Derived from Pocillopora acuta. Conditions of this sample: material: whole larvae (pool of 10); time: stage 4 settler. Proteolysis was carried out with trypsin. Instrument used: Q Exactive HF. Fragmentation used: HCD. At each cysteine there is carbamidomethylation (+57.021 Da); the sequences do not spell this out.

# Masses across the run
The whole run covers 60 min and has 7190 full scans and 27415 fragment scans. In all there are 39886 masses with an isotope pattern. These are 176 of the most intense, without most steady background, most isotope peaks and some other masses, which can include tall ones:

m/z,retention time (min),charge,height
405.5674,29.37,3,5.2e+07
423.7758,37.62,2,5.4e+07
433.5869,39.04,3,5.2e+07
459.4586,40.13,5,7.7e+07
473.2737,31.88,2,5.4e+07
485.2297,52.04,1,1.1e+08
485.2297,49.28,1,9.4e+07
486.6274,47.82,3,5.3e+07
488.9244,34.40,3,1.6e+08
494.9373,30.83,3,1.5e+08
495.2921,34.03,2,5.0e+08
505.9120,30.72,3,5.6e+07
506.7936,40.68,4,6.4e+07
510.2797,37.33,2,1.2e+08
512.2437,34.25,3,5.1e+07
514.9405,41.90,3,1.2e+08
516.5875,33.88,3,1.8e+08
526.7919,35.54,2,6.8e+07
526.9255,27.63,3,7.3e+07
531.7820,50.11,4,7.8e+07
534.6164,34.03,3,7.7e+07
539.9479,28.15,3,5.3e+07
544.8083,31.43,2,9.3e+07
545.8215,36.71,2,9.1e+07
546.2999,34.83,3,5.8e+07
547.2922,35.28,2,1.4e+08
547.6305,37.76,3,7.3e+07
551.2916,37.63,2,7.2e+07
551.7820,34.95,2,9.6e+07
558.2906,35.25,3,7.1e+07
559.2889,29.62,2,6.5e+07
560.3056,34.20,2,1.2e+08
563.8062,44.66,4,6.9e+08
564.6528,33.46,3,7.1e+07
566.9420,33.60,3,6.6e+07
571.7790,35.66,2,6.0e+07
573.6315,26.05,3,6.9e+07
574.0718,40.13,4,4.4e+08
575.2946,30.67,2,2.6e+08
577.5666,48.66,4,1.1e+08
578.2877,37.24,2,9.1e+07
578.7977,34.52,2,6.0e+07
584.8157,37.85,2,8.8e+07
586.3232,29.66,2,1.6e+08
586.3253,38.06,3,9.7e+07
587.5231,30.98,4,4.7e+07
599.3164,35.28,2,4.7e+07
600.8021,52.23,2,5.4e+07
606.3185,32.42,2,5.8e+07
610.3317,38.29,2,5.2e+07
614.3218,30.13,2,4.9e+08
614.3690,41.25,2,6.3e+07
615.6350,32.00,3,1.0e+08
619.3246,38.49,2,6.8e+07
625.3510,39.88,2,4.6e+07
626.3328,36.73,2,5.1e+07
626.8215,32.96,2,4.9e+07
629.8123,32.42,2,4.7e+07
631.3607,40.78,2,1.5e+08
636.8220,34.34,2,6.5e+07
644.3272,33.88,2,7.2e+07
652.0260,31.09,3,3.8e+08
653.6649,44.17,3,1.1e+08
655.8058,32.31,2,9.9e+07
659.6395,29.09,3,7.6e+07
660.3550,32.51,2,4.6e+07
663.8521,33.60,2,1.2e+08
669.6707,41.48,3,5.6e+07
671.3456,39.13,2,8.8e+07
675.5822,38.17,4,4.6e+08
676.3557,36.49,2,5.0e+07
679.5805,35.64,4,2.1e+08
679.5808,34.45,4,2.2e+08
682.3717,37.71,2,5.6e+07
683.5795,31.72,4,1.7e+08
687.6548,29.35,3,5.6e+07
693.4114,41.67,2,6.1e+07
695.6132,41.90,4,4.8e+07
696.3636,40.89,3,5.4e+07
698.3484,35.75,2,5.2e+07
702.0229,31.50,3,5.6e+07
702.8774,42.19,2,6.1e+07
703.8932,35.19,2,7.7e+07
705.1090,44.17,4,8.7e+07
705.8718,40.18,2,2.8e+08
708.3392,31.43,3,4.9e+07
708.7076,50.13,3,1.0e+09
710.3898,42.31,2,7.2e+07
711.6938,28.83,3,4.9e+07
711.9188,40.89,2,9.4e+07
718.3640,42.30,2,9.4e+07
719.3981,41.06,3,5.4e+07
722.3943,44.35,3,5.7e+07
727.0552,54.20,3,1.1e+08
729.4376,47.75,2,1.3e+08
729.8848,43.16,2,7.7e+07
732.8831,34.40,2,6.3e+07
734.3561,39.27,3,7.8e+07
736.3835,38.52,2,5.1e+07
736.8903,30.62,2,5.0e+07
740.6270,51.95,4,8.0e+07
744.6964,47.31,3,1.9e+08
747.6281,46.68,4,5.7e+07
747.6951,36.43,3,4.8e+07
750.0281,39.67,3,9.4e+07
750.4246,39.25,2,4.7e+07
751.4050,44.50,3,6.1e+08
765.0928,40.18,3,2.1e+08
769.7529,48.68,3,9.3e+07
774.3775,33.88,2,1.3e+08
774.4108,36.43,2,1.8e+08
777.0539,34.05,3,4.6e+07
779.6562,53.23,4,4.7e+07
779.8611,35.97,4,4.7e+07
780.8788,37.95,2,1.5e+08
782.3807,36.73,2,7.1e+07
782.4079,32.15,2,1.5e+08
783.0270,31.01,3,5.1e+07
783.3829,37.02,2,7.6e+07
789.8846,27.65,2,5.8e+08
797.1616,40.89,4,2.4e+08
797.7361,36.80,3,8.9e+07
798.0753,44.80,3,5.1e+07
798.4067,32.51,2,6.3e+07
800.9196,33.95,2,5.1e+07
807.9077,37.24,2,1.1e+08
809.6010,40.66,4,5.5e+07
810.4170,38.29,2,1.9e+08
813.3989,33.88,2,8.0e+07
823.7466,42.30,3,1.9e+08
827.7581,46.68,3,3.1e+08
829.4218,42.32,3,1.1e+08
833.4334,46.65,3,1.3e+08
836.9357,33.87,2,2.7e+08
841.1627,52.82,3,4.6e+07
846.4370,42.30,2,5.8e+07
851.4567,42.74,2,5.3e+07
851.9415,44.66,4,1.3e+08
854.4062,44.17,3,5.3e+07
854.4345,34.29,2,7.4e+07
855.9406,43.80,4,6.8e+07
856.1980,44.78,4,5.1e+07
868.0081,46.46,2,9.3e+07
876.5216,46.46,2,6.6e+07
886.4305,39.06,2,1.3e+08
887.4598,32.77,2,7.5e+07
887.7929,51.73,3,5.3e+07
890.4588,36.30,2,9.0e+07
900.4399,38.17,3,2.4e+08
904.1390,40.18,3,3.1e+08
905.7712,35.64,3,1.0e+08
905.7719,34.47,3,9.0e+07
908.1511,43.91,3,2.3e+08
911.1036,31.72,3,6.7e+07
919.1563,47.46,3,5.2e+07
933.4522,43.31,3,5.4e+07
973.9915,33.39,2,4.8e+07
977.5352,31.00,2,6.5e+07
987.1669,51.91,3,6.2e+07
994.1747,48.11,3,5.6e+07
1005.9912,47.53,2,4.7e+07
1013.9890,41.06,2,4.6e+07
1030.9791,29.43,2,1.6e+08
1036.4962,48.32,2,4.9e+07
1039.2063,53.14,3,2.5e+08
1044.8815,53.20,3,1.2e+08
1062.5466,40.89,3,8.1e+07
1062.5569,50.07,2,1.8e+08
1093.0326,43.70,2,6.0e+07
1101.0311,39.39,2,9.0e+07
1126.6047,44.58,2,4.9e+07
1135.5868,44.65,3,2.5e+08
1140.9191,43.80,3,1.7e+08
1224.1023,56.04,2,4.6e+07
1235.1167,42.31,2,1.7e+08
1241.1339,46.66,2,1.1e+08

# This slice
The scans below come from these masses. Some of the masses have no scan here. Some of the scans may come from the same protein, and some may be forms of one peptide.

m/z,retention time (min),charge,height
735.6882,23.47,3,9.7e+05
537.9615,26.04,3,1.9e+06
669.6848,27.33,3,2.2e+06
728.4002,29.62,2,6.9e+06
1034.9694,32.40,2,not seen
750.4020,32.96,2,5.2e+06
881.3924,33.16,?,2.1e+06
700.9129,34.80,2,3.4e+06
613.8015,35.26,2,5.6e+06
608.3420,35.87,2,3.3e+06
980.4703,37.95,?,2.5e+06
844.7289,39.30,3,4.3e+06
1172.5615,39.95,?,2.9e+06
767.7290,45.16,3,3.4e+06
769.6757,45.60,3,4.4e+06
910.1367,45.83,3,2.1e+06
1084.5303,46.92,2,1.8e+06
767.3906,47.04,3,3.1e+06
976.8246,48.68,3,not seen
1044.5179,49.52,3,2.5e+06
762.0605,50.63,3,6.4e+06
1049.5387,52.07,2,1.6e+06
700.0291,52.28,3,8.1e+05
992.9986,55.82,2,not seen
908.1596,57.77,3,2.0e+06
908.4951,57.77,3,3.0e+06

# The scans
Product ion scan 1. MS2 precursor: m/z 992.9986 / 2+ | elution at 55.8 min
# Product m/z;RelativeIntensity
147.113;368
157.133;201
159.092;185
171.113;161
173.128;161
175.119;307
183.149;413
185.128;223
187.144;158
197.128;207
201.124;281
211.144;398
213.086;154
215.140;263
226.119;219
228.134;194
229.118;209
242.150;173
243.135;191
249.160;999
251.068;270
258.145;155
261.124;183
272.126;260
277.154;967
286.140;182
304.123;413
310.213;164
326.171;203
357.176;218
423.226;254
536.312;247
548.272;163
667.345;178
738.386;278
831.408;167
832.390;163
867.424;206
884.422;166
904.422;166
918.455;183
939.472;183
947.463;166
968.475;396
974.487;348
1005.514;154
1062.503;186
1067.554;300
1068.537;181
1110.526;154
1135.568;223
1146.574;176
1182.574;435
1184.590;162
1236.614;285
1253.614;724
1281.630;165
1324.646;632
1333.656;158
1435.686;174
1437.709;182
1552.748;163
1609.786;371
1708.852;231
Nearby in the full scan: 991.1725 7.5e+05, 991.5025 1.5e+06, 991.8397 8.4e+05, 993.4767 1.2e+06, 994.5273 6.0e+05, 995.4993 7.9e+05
ID: LYVGDLAADVTEAMLFEK (99%)
Peaks accounted for:
y1: 147.113
int(LA-CO): 157.133
int(VT-CO): 173.128
int(LA): 185.128
int(VT): 201.124
int(DL): 229.118
a2: 249.160
y2-H2O: 258.145
int(VGD): 272.126
b2: 277.154
int(GDL): 286.140
int(GDLA): 357.176
y3: 423.226
y4: 536.312
b5: 548.272
y5: 667.345
y6: 738.386
y7: 867.424
b9: 918.455
y8: 968.475
y9: 1067.554
y10: 1182.574
y11: 1253.614
y12: 1324.646
y13: 1437.709
y14: 1552.748
y15: 1609.786
y16: 1708.852

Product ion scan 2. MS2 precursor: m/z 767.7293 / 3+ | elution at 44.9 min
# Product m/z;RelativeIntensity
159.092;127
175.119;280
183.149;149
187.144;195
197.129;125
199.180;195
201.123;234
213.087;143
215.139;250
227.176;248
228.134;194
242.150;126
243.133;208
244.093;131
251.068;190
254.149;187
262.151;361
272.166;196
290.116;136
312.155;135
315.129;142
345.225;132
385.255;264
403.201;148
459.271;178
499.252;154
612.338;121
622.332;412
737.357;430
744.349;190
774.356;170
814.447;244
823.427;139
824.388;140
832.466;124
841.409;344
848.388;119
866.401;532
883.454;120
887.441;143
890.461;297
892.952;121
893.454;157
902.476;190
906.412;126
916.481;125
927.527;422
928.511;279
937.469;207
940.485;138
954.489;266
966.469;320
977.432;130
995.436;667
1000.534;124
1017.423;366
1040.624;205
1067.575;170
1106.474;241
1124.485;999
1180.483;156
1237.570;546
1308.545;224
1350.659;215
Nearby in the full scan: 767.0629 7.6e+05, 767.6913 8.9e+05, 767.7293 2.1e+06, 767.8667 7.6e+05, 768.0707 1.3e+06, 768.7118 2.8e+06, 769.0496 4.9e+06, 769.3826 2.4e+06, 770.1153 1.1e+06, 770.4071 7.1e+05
ID: ITGMLLEIDNAELLHM[Oxidation]LDSR selected as M+1 (90%)
Peaks accounted for:
y1: 175.119
a2: 187.144
b2-H2O: 197.129
b2: 215.139
b3-H2O: 254.149
y2: 262.151
b4: 403.201
y6: 774.356
b15-H2O²⁺: 823.427
y7: 887.441
y15²⁺: 892.952
y15²⁺ 13C: 893.454
y16-H2O²⁺: 940.485
y8: 1000.534

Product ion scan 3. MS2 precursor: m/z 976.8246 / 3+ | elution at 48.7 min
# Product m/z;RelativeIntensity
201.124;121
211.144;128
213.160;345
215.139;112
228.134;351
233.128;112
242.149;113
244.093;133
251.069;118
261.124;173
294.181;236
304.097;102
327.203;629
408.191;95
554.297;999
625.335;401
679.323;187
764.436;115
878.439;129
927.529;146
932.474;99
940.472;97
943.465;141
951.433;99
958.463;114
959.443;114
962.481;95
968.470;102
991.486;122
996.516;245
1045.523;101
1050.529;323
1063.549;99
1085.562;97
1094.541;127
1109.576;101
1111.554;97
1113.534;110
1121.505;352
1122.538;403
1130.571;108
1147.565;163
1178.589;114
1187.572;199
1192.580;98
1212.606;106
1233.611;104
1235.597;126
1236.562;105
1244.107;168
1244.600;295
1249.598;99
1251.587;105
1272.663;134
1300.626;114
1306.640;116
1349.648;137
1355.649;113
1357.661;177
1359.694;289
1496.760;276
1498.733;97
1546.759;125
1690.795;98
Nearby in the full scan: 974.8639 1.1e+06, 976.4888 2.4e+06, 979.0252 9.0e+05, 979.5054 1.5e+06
ID: VINLNEGSPYETLHSYISNAVAPYFK selected as M+2 (95%)
Peaks accounted for:
int(IS): 201.124
b2: 213.160
int(TL): 215.139
int(IN): 228.134
int(PY-CO): 233.128
int(AVA): 242.149
int(NE): 244.093
int(PY): 261.124
y2: 294.181
b3: 327.203
int(PYF): 408.191
y4: 554.297
y5: 625.335
y9: 996.516
y18²⁺: 1050.529
y22²⁺: 1244.107
y22²⁺ 13C: 1244.600
y11: 1272.663
y23²⁺: 1300.626
y24²⁺: 1357.661
y12: 1359.694
y13: 1496.760

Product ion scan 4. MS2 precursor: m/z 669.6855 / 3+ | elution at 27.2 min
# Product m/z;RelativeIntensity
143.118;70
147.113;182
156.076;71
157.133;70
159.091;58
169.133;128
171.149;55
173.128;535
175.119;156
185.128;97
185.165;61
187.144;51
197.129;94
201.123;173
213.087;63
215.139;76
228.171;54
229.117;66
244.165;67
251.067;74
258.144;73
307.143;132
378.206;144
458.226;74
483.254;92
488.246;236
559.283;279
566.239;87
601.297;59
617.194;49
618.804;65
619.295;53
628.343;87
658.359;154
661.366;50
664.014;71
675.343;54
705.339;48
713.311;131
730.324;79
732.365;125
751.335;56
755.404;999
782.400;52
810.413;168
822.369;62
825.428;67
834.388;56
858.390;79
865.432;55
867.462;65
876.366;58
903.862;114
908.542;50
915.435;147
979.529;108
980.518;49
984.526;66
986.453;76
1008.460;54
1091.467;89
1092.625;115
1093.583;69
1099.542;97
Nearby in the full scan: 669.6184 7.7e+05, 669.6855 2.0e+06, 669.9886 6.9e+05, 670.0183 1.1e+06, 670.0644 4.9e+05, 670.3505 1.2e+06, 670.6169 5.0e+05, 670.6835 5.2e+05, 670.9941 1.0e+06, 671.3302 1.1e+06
ID: RSDLEEQQLHLNVGLQK (90%)
Peaks accounted for:
y1: 147.113
y2-NH3: 258.144
b5: 601.297
b10²⁺: 618.804
prec-NH3³⁺: 664.014
b11²⁺: 675.343
b6-NH3: 713.311
b6: 730.324
b12²⁺: 732.365
b14²⁺: 810.413
b7: 858.390
y8: 908.542
b8: 986.453
b9: 1099.542

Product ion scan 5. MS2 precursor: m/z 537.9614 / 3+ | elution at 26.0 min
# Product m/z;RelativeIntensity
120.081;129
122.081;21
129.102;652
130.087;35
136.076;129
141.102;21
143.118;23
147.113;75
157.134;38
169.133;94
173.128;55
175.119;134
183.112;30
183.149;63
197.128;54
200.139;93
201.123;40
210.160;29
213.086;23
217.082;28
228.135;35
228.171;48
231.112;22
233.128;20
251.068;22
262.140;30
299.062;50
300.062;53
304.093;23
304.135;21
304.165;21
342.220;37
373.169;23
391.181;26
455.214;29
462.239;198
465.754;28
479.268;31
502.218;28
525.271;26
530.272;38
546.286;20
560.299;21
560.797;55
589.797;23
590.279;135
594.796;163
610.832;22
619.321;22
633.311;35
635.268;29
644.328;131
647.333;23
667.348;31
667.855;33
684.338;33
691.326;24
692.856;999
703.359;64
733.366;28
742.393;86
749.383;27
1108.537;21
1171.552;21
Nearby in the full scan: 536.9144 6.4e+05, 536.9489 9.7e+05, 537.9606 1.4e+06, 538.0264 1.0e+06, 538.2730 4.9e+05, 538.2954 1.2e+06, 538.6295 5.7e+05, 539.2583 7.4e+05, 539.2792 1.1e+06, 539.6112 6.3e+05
ID: KVPVEEVEEEIRR (99%)
Peaks accounted for:
y1: 175.119
b2-H2O: 210.160
b2: 228.171
int(PVEE): 455.214
y11³⁺: 462.239
y7²⁺: 465.754
y8²⁺: 530.272
y9²⁺: 594.796
y10²⁺: 644.328
y11-NH3²⁺: 684.338
y11²⁺: 692.856
y12²⁺: 742.393
y9-NH3: 1171.552

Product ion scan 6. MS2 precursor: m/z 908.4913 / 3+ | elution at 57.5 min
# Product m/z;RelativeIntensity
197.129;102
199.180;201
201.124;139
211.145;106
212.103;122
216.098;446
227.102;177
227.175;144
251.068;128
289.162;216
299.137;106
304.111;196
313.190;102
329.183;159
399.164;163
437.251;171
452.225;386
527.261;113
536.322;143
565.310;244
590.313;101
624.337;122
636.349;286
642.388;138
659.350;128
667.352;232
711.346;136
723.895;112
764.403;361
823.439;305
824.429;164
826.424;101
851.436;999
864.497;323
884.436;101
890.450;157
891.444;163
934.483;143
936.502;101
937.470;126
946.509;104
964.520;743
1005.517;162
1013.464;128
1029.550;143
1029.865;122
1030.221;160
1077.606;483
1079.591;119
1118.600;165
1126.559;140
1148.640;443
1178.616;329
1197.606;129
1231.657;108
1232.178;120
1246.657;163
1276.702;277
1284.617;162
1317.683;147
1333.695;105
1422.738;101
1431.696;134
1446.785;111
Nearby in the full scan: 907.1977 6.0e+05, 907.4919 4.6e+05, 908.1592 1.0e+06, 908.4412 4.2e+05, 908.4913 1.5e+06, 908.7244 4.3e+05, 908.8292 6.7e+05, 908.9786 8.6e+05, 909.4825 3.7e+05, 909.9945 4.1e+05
ID: TNLPPNKVPWDALQALLSQAIYGGR selected as M+1 (99%)
Peaks accounted for:
int(VP): 197.129
int(LL-CO): 199.180
int(LS): 201.124
int(LP): 211.145
int(PN): 212.103
b2: 216.098
int(LL): 227.175
y3: 289.162
int(ALQ): 313.190
b3: 329.183
int(PWD): 399.164
int(PPNK): 437.251
y4: 452.225
int(PPNKV): 536.322
y5: 565.310
y6: 636.349
b12²⁺: 667.352
int(PWDALQ): 711.346
b13²⁺: 723.895
y7: 764.403
b15²⁺: 823.439
y8: 851.436
b8: 864.497
y9-H2O: 946.509
y9: 964.520
y10: 1077.606
b20²⁺: 1079.591
y11: 1148.640
y12: 1276.702
b12: 1333.695
b13: 1446.785

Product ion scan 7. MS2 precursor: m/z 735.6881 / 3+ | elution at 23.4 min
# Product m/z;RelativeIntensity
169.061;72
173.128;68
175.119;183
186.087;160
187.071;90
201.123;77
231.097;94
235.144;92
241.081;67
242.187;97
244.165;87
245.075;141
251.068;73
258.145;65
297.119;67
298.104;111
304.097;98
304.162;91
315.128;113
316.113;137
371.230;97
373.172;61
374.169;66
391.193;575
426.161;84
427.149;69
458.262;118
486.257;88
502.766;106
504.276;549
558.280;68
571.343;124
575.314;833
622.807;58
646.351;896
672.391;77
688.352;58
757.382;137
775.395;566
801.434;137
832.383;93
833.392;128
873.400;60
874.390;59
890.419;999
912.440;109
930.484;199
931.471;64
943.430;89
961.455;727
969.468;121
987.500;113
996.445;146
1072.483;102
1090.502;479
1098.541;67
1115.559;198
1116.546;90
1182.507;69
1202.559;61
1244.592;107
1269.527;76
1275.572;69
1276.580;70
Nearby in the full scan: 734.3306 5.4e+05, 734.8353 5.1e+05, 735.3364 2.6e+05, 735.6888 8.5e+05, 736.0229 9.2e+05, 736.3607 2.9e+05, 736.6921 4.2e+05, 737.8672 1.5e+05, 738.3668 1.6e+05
ID: IKESLTEEGQEADEAAISER (99%)
Peaks accounted for:
int(EG-H2O): 169.061
int(SL-CO): 173.128
y1: 175.119
int(GQ): 186.087
int(EG): 187.071
int(SL): 201.123
int(TE): 231.097
b2: 242.187
int(DE): 245.075
int(KE): 258.145
int(EGQ-H2O): 297.119
int(EEG-H2O): 298.104
y2: 304.162
int(EGQ): 315.128
int(EEG): 316.113
b3: 371.230
y3-NH3: 374.169
y3: 391.193
b4: 458.262
y4: 504.276
b10²⁺: 558.280
b5: 571.343
y5: 575.314
b11²⁺: 622.807
y6: 646.351
b6: 672.391
y7-H2O: 757.382
y7: 775.395
b7: 801.434
y8-NH3: 873.400
y16²⁺: 874.390
y8: 890.419
b8: 930.484
y9: 961.455
b9: 987.500
y10-H2O: 1072.483
y10: 1090.502
b10-NH3: 1098.541
b10: 1115.559
b11: 1244.592
y12: 1275.572
y12 13C: 1276.580

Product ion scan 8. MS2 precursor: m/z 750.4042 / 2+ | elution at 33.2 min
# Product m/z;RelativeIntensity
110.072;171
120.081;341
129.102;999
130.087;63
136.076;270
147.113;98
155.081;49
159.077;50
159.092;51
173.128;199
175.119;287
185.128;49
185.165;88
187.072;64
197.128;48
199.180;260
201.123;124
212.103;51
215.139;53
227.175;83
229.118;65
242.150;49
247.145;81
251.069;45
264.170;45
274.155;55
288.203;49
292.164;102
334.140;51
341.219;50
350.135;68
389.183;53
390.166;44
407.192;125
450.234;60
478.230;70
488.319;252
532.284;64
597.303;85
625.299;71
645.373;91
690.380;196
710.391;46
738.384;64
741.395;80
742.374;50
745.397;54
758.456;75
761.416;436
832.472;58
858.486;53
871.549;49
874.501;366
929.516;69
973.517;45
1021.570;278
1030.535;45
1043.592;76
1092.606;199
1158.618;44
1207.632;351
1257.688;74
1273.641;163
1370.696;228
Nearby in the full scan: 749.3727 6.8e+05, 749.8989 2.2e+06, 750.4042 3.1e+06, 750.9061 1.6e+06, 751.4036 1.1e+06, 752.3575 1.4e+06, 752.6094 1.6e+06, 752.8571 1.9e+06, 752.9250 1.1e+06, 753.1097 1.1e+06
ID: IIDDGDLLLQQTR (98%)
Peaks accounted for:
y1: 175.119
a2: 199.180
b2: 227.175
y4: 532.284
y5: 645.373
prec-H2O²⁺: 741.395
b7: 742.374
y6: 758.456
y7: 871.549
y9: 1043.592
y10: 1158.618
b11-NH3: 1207.632
y11: 1273.641
Likely co-fragmented peptide: KYDAFLASDSLIR (2+, m/z 749.90): y2 288.203, b3 407.192, b4 478.230, y4 488.319, b5 625.299, y6 690.380, b6 738.384, y7 761.416, y8 874.501, y9 1021.570, y10 1092.606, y12 1370.696

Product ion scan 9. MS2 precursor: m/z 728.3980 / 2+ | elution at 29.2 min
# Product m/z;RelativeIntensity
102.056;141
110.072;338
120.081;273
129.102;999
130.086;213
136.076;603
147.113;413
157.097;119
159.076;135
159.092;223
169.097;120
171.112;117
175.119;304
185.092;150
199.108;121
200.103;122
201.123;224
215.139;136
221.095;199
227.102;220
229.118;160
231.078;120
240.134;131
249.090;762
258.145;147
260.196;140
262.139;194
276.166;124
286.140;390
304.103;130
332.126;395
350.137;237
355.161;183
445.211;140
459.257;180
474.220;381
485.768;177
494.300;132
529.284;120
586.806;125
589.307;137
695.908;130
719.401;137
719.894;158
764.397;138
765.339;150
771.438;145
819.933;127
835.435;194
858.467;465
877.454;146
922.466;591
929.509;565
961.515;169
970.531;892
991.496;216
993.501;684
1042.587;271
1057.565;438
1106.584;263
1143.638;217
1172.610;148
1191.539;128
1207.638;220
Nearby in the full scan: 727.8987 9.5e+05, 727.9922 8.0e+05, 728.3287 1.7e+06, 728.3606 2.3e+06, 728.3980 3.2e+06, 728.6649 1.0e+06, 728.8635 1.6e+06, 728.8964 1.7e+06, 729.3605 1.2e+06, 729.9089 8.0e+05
ID: IDGLSPEQATAVVR (90%)
Peaks accounted for:
E immonium: 102.056
y1: 175.119
a2: 201.123
b2: 229.118
a3: 258.145
b3: 286.140
y9²⁺: 485.768
y10²⁺: 529.284
y9: 970.531
y10: 1057.565
Likely co-fragmented peptide: M[Oxidation]TTLASAEM[Oxidation]IVTR (2+, m/z 728.36): b2 249.090, y2 276.166, b3 350.137, y6 764.397, y7 835.435, y8 922.466, y9 993.501, y10 1106.584, y11 1207.638

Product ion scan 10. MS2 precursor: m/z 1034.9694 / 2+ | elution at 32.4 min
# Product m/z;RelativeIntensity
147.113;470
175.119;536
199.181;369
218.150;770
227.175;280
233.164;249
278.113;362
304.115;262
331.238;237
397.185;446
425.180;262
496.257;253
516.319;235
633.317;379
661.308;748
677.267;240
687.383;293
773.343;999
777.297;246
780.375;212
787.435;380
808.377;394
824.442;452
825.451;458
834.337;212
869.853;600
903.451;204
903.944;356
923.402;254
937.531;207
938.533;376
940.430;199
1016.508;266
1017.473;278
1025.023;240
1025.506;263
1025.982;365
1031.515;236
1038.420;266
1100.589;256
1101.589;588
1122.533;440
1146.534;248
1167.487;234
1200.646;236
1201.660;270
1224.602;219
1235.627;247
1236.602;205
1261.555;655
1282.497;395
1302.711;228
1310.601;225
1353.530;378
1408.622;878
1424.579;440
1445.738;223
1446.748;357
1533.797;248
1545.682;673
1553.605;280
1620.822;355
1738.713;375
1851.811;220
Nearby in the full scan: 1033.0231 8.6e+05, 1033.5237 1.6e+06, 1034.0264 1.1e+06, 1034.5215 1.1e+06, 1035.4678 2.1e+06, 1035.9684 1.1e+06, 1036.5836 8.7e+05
ID: GYGFVHFDDEDAAENAIAK (99%)
Peaks accounted for:
y1: 147.113
y2: 218.150
b3: 278.113
y3: 331.238
a4: 397.185
b4: 425.180
y5: 516.319
a6: 633.317
b6: 661.308
b12²⁺: 677.267
y14²⁺: 773.343
y8: 787.435
b7: 808.377
b15²⁺: 834.337
b16²⁺: 869.853
b8: 923.402
y10: 1031.515
b9: 1038.420
y11: 1146.534
b10: 1167.487
y12: 1261.555
b11: 1282.497
b12: 1353.530
y13: 1408.622
b13: 1424.579
y14: 1545.682
b14: 1553.605
b16: 1738.713
b17: 1851.811

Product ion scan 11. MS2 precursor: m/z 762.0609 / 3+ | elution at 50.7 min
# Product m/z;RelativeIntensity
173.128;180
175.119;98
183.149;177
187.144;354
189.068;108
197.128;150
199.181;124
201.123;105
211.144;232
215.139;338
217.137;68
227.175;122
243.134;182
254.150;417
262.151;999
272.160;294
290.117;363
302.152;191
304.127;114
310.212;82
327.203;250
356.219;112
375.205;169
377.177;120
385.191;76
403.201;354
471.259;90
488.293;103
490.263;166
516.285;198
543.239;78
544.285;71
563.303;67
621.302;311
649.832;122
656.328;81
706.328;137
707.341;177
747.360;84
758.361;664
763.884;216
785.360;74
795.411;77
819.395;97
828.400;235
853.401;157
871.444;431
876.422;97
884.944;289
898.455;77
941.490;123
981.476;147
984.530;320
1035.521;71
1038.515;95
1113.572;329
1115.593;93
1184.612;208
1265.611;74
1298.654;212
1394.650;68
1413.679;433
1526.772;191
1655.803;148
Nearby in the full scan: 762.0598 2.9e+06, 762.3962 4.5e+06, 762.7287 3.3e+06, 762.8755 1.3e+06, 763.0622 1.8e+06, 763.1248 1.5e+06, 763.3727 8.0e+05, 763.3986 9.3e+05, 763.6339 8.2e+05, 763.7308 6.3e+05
ID: ITGMLLEIDNAELLHMLDSR (99%)
Peaks accounted for:
y1: 175.119
a2: 187.144
int(GM): 189.068
b2-H2O: 197.128
int(LL-CO): 199.181
b2: 215.139
int(LL): 227.175
int(LE): 243.134
b3-H2O: 254.150
y2: 262.151
b3: 272.160
int(TGM): 290.117
y5-H2O²⁺: 302.152
int(LLE): 356.219
a4: 375.205
y3: 377.177
b4-H2O: 385.191
b4: 403.201
a5: 488.293
y4: 490.263
b5: 516.285
y5: 621.302
y11²⁺: 649.832
y12²⁺: 707.341
y6: 758.361
y13²⁺: 763.884
y14-H2O²⁺: 819.395
y14²⁺: 828.400
y7: 871.444
y15²⁺: 884.944
y16²⁺: 941.490
y8: 984.530
y18²⁺: 1035.521
y9: 1113.572
y10: 1184.612
y11: 1298.654
y12: 1413.679
y13: 1526.772
y14: 1655.803

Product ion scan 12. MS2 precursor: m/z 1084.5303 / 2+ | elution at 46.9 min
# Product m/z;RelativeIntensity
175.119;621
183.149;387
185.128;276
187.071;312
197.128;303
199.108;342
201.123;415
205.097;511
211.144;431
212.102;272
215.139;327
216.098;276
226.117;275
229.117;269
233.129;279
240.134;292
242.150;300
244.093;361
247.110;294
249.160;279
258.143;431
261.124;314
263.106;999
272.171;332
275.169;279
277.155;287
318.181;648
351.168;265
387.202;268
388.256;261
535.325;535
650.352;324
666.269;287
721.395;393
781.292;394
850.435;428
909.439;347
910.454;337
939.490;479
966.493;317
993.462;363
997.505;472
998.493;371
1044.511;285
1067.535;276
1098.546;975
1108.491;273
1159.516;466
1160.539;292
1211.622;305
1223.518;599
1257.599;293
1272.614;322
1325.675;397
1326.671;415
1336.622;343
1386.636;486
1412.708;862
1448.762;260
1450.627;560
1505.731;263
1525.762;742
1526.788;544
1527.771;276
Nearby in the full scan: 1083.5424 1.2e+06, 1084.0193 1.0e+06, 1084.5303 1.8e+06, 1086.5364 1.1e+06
ID: FGEGSYLSNITFEADFLQK selected as M+2 (99%)
Peaks accounted for:
b2: 205.097
int(GEG): 244.093
y2-NH3: 258.143
y2: 275.169
y3: 388.256
y4: 535.325
y5: 650.352
y6: 721.395
y7: 850.435
y8: 997.505
y9: 1098.546
y10: 1211.622
y11: 1325.675
y11 13C: 1326.671
y12: 1412.708

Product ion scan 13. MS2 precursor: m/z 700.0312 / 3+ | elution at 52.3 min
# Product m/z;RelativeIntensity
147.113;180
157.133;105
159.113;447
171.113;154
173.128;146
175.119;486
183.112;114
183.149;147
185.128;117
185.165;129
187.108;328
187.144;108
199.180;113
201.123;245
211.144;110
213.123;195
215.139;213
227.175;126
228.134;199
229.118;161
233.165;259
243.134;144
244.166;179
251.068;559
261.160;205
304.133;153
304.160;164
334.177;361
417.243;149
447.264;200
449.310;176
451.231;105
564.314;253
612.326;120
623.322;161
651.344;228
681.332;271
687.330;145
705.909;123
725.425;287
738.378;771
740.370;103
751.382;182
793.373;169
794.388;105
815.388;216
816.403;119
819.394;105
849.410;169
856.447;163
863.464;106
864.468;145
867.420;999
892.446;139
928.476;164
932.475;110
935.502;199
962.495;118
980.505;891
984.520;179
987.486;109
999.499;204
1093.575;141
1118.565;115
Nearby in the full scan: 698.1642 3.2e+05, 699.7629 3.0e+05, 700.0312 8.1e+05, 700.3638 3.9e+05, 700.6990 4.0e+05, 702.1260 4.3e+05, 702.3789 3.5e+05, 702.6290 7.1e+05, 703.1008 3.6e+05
ID: SVFILDESNILESSFLER (99%)
Peaks accounted for:
a2: 159.113
y1: 175.119
b2: 187.108
int(IL-CO): 199.180
int(LD-CO): 201.123
int(LE-CO): 215.139
int(IL): 227.175
int(NI): 228.134
int(LD): 229.118
int(FI-CO): 233.165
int(LE): 243.134
int(FI): 261.160
y2: 304.160
b3: 334.177
y3: 417.243
b4: 447.264
y4: 564.314
y5: 651.344
y6: 738.378
y7-H2O: 849.410
y7: 867.420
y8-H2O: 962.495
y8: 980.505
b9-H2O: 987.486
y9: 1093.575
b10: 1118.565

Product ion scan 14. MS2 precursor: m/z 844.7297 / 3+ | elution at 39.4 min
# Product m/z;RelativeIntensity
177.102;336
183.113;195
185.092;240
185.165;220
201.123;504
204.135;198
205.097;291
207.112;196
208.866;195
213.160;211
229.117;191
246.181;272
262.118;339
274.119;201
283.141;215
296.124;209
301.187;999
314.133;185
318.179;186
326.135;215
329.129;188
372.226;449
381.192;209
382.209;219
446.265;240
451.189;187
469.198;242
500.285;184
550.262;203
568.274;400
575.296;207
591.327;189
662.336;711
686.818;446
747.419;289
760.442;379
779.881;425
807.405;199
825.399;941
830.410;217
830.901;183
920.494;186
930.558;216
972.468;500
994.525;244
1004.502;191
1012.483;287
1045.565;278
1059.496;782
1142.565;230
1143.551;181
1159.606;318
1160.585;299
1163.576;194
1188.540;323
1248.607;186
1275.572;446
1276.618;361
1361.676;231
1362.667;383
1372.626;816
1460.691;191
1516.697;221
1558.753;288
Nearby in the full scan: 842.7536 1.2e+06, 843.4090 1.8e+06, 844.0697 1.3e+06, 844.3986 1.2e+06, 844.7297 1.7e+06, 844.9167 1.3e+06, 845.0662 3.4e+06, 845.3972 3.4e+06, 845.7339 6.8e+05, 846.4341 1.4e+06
ID: GFGFVSFETPEEAQACVDKLNGK selected as M+2 (65%)
Peaks accounted for:
a2: 177.102
y2: 204.135
b2: 205.097
b3: 262.118
y3: 318.179
y14²⁺: 779.881
y15²⁺: 830.410
y9: 1004.502
y21²⁺: 1163.576
y14: 1558.753

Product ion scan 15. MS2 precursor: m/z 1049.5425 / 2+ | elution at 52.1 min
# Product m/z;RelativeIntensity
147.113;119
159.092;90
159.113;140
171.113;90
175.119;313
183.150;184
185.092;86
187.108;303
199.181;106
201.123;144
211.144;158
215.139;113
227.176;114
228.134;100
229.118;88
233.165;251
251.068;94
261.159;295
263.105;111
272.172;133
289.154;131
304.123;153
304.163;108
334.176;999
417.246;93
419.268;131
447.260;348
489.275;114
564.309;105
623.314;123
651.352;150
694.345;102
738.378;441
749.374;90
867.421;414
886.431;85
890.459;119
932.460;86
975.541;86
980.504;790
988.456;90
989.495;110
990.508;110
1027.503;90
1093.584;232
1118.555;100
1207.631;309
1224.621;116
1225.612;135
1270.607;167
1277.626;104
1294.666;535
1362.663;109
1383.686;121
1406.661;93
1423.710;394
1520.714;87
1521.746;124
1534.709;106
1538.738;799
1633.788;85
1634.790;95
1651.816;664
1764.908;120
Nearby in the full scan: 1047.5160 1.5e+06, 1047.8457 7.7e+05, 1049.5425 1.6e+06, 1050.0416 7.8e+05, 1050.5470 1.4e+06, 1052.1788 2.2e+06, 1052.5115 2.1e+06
The same neutral mass as scan 13, in a different charge state and at about the same time. Shared peaks include scan 13's y2, y3, y4, y5, y6, y7, y8 and y9.
ID: SVFILDESNILESSFLER (99%)
Peaks accounted for:
a2: 159.113
y1: 175.119
b2: 187.108
int(IL-CO): 199.181
int(LD-CO): 201.123
int(IL): 227.176
int(NI): 228.134
int(LD): 229.118
y2: 304.163
b3: 334.176
y3: 417.246
a4: 419.268
b4: 447.260
y4: 564.309
y5: 651.352
y6: 738.378
y7: 867.421
y8: 980.504
b9-NH3: 988.456
y9: 1093.584
y10: 1207.631
y11-NH3: 1277.626
y11: 1294.666
y12: 1423.710
y13-H2O: 1520.714
y13: 1538.738
y14-NH3: 1634.790
y14: 1651.816
y15: 1764.908
Likely co-fragmented peptide: IFVENLLNEFSVAPYSTR (2+, m/z 1050.05): b2 261.159, b4 489.275, y5 623.314, y11 1270.607, y12 1383.686

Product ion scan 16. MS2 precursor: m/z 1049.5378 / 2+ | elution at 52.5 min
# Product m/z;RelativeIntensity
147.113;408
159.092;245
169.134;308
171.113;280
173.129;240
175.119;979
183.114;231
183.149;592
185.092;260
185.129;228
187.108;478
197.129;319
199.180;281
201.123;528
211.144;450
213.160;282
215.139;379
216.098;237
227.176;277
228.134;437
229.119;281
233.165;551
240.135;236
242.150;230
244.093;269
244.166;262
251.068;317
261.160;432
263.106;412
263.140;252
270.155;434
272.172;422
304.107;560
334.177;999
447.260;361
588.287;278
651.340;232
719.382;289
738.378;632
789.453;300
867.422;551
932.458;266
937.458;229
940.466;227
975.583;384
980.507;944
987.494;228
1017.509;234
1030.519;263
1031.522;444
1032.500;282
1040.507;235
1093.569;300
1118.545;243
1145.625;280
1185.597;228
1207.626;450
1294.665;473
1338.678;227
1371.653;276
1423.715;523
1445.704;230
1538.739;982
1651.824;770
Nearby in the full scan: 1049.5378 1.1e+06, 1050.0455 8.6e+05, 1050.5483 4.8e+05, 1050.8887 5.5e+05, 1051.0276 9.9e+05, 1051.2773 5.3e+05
Same precursor as scan 15 and at about the same time. The peaks in common include that scan's y6, y7, y8, y10, y11, y12, y13 and y14.
ID: SVFILDESNILESSFLER (99%)
Peaks accounted for:
y1: 175.119
b2: 187.108
b3: 334.177
b4: 447.260
y5: 651.340
y6: 738.378
y7: 867.422
y8: 980.507
y10: 1207.626
y11: 1294.665
y12: 1423.715
y13: 1538.739
y14: 1651.824

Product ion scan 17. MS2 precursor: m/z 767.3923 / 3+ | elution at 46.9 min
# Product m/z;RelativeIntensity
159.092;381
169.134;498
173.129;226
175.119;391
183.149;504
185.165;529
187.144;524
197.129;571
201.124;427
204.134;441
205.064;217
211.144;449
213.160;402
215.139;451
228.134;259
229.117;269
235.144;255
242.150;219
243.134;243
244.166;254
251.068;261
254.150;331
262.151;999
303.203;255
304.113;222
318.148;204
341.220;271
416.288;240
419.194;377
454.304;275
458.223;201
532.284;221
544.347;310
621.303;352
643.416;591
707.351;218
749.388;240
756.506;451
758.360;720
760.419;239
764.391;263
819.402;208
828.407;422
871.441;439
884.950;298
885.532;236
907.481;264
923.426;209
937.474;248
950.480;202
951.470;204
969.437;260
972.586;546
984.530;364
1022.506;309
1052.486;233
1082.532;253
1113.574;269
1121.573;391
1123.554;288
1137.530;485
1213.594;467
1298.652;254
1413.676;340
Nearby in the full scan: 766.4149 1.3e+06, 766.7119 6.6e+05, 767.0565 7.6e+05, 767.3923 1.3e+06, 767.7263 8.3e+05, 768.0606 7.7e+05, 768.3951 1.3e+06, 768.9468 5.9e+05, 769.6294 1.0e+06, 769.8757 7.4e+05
Compared with scan 11, the neutral mass is about 15.99 Da heavier. The peaks in common include that scan's y6, y7, y8, y9, y11, y12, y14²⁺ and y15²⁺. Moved by the same mass: that scan's b4 to 419.194, b5 to 532.284.
ID: ITGM[Oxidation]LLEIDNAELLHMLDSR (99%)
Peaks accounted for:
y1: 175.119
a2: 187.144
b2-H2O: 197.129
b2: 215.139
a3: 244.166
b3-H2O: 254.150
y2: 262.151
int(GM[Oxidation]L): 318.148
b4: 419.194
b5: 532.284
y5: 621.303
y6: 758.360
y14-H2O²⁺: 819.402
y14²⁺: 828.407
y7: 871.441
y15²⁺: 884.950
y8: 984.530
y9: 1113.574
y11: 1298.652
y12: 1413.676

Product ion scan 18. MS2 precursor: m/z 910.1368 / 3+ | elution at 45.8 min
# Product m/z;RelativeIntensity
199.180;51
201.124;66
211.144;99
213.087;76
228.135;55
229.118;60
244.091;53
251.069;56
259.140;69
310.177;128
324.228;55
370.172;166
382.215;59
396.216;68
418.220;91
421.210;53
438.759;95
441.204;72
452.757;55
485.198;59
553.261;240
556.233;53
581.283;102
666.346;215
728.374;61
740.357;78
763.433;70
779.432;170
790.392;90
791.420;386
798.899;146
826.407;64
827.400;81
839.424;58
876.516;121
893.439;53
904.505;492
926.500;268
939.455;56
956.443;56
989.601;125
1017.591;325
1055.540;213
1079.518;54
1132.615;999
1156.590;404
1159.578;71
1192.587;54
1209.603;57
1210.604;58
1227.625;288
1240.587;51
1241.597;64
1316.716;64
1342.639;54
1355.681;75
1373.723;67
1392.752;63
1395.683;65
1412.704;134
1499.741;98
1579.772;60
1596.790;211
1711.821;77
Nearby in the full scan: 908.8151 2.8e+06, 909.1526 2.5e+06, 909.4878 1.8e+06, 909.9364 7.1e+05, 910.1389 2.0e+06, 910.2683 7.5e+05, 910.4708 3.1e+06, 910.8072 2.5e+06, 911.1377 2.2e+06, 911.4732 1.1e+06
ID: FNRYPLIIDPSGQATEFLLNEYK (99%)
Peaks accounted for:
int(ID-CO): 201.124
int(PL): 211.144
int(DP): 213.087
int(LN): 228.135
int(ID): 229.118
int(NE): 244.091
y2: 310.177
int(PLI): 324.228
int(PSGQ): 370.172
b6²⁺: 396.216
b3: 418.220
y3-H2O: 421.210
b7²⁺: 452.757
y4: 553.261
b4: 581.283
y5: 666.346
y6: 779.432
y14-NH3²⁺: 790.392
b6: 791.420
y14²⁺: 798.899
b16-NH3²⁺: 893.439
b7: 904.505
y7: 926.500
a8: 989.601
b8: 1017.591
y8: 1055.540
b9: 1132.615
y9: 1156.590
y10-NH3: 1210.604
y10: 1227.625
y11: 1355.681
b12: 1373.723
y12-NH3: 1395.683
y12: 1412.704
y13: 1499.741
y14-NH3: 1579.772
y14: 1596.790
y15: 1711.821

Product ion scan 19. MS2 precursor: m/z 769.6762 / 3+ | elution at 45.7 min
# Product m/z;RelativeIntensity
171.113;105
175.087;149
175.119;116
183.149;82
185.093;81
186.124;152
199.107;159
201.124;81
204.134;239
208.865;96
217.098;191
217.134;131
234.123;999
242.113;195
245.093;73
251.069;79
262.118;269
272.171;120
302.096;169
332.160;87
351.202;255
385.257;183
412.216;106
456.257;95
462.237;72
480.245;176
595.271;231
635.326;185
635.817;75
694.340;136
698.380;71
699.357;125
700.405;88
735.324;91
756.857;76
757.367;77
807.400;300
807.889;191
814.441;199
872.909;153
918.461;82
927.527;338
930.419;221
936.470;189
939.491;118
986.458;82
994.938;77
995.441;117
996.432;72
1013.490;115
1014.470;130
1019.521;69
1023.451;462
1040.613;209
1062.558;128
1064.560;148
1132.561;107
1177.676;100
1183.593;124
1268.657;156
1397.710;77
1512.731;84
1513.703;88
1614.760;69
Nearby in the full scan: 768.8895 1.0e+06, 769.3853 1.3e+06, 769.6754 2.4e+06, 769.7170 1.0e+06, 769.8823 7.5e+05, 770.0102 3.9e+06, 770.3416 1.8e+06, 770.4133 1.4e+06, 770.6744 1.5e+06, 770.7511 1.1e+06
ID: NFGEDMTDEGFKELVDEFGK (99%)
Peaks accounted for:
y2-H2O: 186.124
y2: 204.134
a2: 234.123
b2-NH3: 245.093
b2: 262.118
int(GED): 302.096
y3: 351.202
y4-H2O: 462.237
y4: 480.245
y5: 595.271
y6: 694.340
y12²⁺: 699.357
y13²⁺: 756.857
y15²⁺: 872.909
y8-H2O: 918.461
y16²⁺: 930.419
y8: 936.470
y17²⁺: 994.938
y17²⁺ 13C: 995.441
y18²⁺: 1023.451
y9: 1064.560
y11: 1268.657
y12: 1397.710
y13: 1512.731

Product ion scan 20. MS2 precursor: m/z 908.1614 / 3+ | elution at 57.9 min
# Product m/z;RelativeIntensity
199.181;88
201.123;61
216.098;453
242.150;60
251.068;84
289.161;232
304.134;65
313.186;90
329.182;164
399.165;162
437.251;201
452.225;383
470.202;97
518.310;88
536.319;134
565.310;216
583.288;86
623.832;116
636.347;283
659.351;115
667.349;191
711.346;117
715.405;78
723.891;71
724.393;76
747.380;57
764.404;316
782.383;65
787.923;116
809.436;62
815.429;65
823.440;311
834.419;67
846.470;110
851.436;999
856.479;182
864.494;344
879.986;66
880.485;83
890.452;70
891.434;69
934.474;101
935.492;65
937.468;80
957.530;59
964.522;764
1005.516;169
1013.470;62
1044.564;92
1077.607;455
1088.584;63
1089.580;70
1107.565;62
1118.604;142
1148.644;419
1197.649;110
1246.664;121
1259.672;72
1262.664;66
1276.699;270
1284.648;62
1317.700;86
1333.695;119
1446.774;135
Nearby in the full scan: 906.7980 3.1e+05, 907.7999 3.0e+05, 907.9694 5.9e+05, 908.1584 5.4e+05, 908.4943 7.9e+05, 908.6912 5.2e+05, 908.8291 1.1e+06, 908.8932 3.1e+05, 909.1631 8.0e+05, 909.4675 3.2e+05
ID: TNLPPNKVPWDALQALLSQAIYGGR (99%)
Peaks accounted for:
int(LS): 201.123
b2: 216.098
int(LQ): 242.150
y3: 289.161
int(ALQ): 313.186
b3: 329.182
int(PWD): 399.165
int(PPNK): 437.251
y4: 452.225
int(PWDA): 470.202
int(PPNKV): 536.319
y5: 565.310
int(PWDAL): 583.288
y6: 636.347
b12²⁺: 667.349
int(PWDALQ): 711.346
b13²⁺: 723.891
b13²⁺ 13C: 724.393
y7-NH3: 747.380
y7: 764.404
b14²⁺: 787.923
b15²⁺: 823.440
y8-NH3: 834.419
y8: 851.436
b8: 864.494
b16²⁺: 879.986
b16²⁺ 13C: 880.485
y9: 964.522
y10: 1077.607
y11: 1148.644
y22²⁺: 1197.649
y12-NH3: 1259.672
b11: 1262.664
y12: 1276.699
b12: 1333.695
b13: 1446.774

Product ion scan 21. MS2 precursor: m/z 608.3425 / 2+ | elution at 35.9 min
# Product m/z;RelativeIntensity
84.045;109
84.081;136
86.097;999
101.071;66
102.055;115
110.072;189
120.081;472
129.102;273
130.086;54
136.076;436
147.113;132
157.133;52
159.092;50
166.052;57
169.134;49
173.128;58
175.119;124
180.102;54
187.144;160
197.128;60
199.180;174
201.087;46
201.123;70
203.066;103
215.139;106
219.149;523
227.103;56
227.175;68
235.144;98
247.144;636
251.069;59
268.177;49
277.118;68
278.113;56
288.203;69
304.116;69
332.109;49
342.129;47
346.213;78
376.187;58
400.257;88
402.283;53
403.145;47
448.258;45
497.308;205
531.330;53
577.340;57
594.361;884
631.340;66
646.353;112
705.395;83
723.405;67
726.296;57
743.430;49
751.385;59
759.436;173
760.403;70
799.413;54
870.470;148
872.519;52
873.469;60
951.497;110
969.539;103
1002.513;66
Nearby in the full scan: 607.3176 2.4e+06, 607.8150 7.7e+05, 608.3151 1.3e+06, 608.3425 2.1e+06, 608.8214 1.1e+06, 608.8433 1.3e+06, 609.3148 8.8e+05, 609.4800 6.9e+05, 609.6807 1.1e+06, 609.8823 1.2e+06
ID: VFVFEPPPGVK (99%)
Peaks accounted for:
E-H2O immonium: 84.045
K-NH3 immonium: 84.081
E immonium: 102.055
F immonium: 120.081
y1-H2O: 129.102
y1-NH3: 130.086
y1: 147.113
a2: 219.149
b2: 247.144
b3: 346.213
int(VFE): 376.187
y4: 400.257
int(PPPGV): 448.258
y5: 497.308
y6-NH3: 577.340
y6: 594.361
y7-H2O: 705.395
y7: 723.405
y8: 870.470
y9: 969.539

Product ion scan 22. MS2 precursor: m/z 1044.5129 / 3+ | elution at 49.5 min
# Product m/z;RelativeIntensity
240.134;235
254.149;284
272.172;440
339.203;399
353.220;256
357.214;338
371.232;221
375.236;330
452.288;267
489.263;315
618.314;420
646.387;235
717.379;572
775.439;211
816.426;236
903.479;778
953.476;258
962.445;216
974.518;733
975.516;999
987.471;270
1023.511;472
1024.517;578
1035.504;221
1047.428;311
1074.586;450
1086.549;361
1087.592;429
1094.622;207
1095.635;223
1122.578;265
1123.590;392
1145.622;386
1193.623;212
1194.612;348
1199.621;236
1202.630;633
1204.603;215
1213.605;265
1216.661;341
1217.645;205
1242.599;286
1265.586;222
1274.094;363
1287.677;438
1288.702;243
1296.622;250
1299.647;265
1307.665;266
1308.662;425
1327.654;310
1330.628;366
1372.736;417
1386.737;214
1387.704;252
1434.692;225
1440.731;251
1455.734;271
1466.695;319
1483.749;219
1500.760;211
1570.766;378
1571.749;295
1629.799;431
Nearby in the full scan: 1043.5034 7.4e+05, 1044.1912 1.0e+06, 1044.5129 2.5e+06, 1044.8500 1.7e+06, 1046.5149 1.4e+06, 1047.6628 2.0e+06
ID: VVGTILGENFM[Oxidation]HDAEQGLDLASVVENEVK selected as M+2 (85%)
Peaks accounted for:
b4-H2O: 339.203
b4: 357.214
int(VGTI): 371.232
b5-H2O: 452.288
y4: 489.263
y5: 618.314
y6: 717.379
y8: 903.479
y9: 974.518
y9 13C: 975.516
y10: 1087.592
y11: 1202.630
y23-NH3²⁺: 1265.586
y23²⁺: 1274.094
y24²⁺: 1330.628
y13: 1372.736

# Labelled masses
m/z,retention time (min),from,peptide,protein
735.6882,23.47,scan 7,IKESLTEEGQEADEAAISER,"Dynein heavy chain, cytoplasmic (A0A3M6TRH7)"
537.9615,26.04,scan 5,KVPVEEVEEEIRR,"Dynein heavy chain, cytoplasmic (A0A3M6TRH7)"
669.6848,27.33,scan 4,RSDLEEQQLHLNVGLQK,"Dynein heavy chain, cytoplasmic (A0A3M6TRH7)"
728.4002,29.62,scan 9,IDGLSPEQATAVVR,"Dynein heavy chain, cytoplasmic (A0A3M6TRH7)"
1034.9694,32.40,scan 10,GYGFVHFDDEDAAENAIAK,Polyadenylate-binding protein (A0A3M6U9U0)
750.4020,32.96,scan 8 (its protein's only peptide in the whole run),IIDDGDLLLQQTR,Vesicle-fusing ATPase (A0A3M6UYR0) (rests on one peptide)
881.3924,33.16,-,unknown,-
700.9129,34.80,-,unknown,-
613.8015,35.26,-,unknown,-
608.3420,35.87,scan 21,VFVFEPPPGVK,"Dynein heavy chain, cytoplasmic (A0A3M6TRH7)"
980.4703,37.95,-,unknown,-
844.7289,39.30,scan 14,GFGFVSFETPEEAQACVDKLNGK selected as M+2 (uncertain),"Polyadenylate-binding protein (A0A3M6U9U0), if the peptide is right"
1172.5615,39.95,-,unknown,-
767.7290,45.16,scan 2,ITGMLLEIDNAELLHM[Oxidation]LDSR selected as M+1,Polyadenylate-binding protein (A0A3M6U9U0)
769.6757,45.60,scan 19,NFGEDMTDEGFKELVDEFGK,Polyadenylate-binding protein (A0A3M6U9U0)
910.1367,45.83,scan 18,FNRYPLIIDPSGQATEFLLNEYK,"Dynein heavy chain, cytoplasmic (A0A3M6TRH7)"
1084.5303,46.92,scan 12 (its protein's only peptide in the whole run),FGEGSYLSNITFEADFLQK selected as M+2,Vesicle-fusing ATPase (A0A3M6UYR0) (rests on one peptide)
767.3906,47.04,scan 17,ITGM[Oxidation]LLEIDNAELLHMLDSR,Polyadenylate-binding protein (A0A3M6U9U0)
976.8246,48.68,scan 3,VINLNEGSPYETLHSYISNAVAPYFK selected as M+2,"Dynein heavy chain, cytoplasmic (A0A3M6TRH7)"
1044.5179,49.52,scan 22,VVGTILGENFM[Oxidation]HDAEQGLDLASVVENEVK selected as M+2,"Dynein heavy chain, cytoplasmic (A0A3M6TRH7)"
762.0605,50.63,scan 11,ITGMLLEIDNAELLHMLDSR,Polyadenylate-binding protein (A0A3M6U9U0)
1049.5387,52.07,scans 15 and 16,SVFILDESNILESSFLER,"Dynein heavy chain, cytoplasmic (A0A3M6TRH7)"
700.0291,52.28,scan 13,SVFILDESNILESSFLER,"Dynein heavy chain, cytoplasmic (A0A3M6TRH7)"
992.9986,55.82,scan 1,LYVGDLAADVTEAMLFEK,Polyadenylate-binding protein (A0A3M6U9U0)
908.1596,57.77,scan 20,TNLPPNKVPWDALQALLSQAIYGGR,"Dynein heavy chain, cytoplasmic (A0A3M6TRH7)"
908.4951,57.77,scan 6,TNLPPNKVPWDALQALLSQAIYGGR selected as M+1,"Dynein heavy chain, cytoplasmic (A0A3M6TRH7)"

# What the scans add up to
- Scans 1, 2, 10, 11, 17 and 19: 4 peptides of Polyadenylate-binding protein (pdam_00018319, A0A3M6U9U0, Pocillopora damicornis). These scans cover residues 16-33, 143-161, 201-220 and 590-609 of its 637 residues. Scan 14 may belong here too.
- Scans 3, 4, 5, 6, 7, 9, 13, 15, 16, 18, 20, 21 and 22: 10 peptides of Dynein heavy chain, cytoplasmic (pdam_00012965, A0A3M6TRH7, Pocillopora damicornis). These scans cover residues 141-166, 2062-2081, 2335-2347, 2939-2956, 3140-3156, 3532-3554, 3872-3885, 3957-3985, 4093-4103 and 4180-4204 of its 4459 residues.
- Scans 8 and 12: 2 peptides of Vesicle-fusing ATPase (pdam_00009515, A0A3M6UYR0, Pocillopora damicornis). These scans cover residues 85-103 and 478-490 of its 687 residues.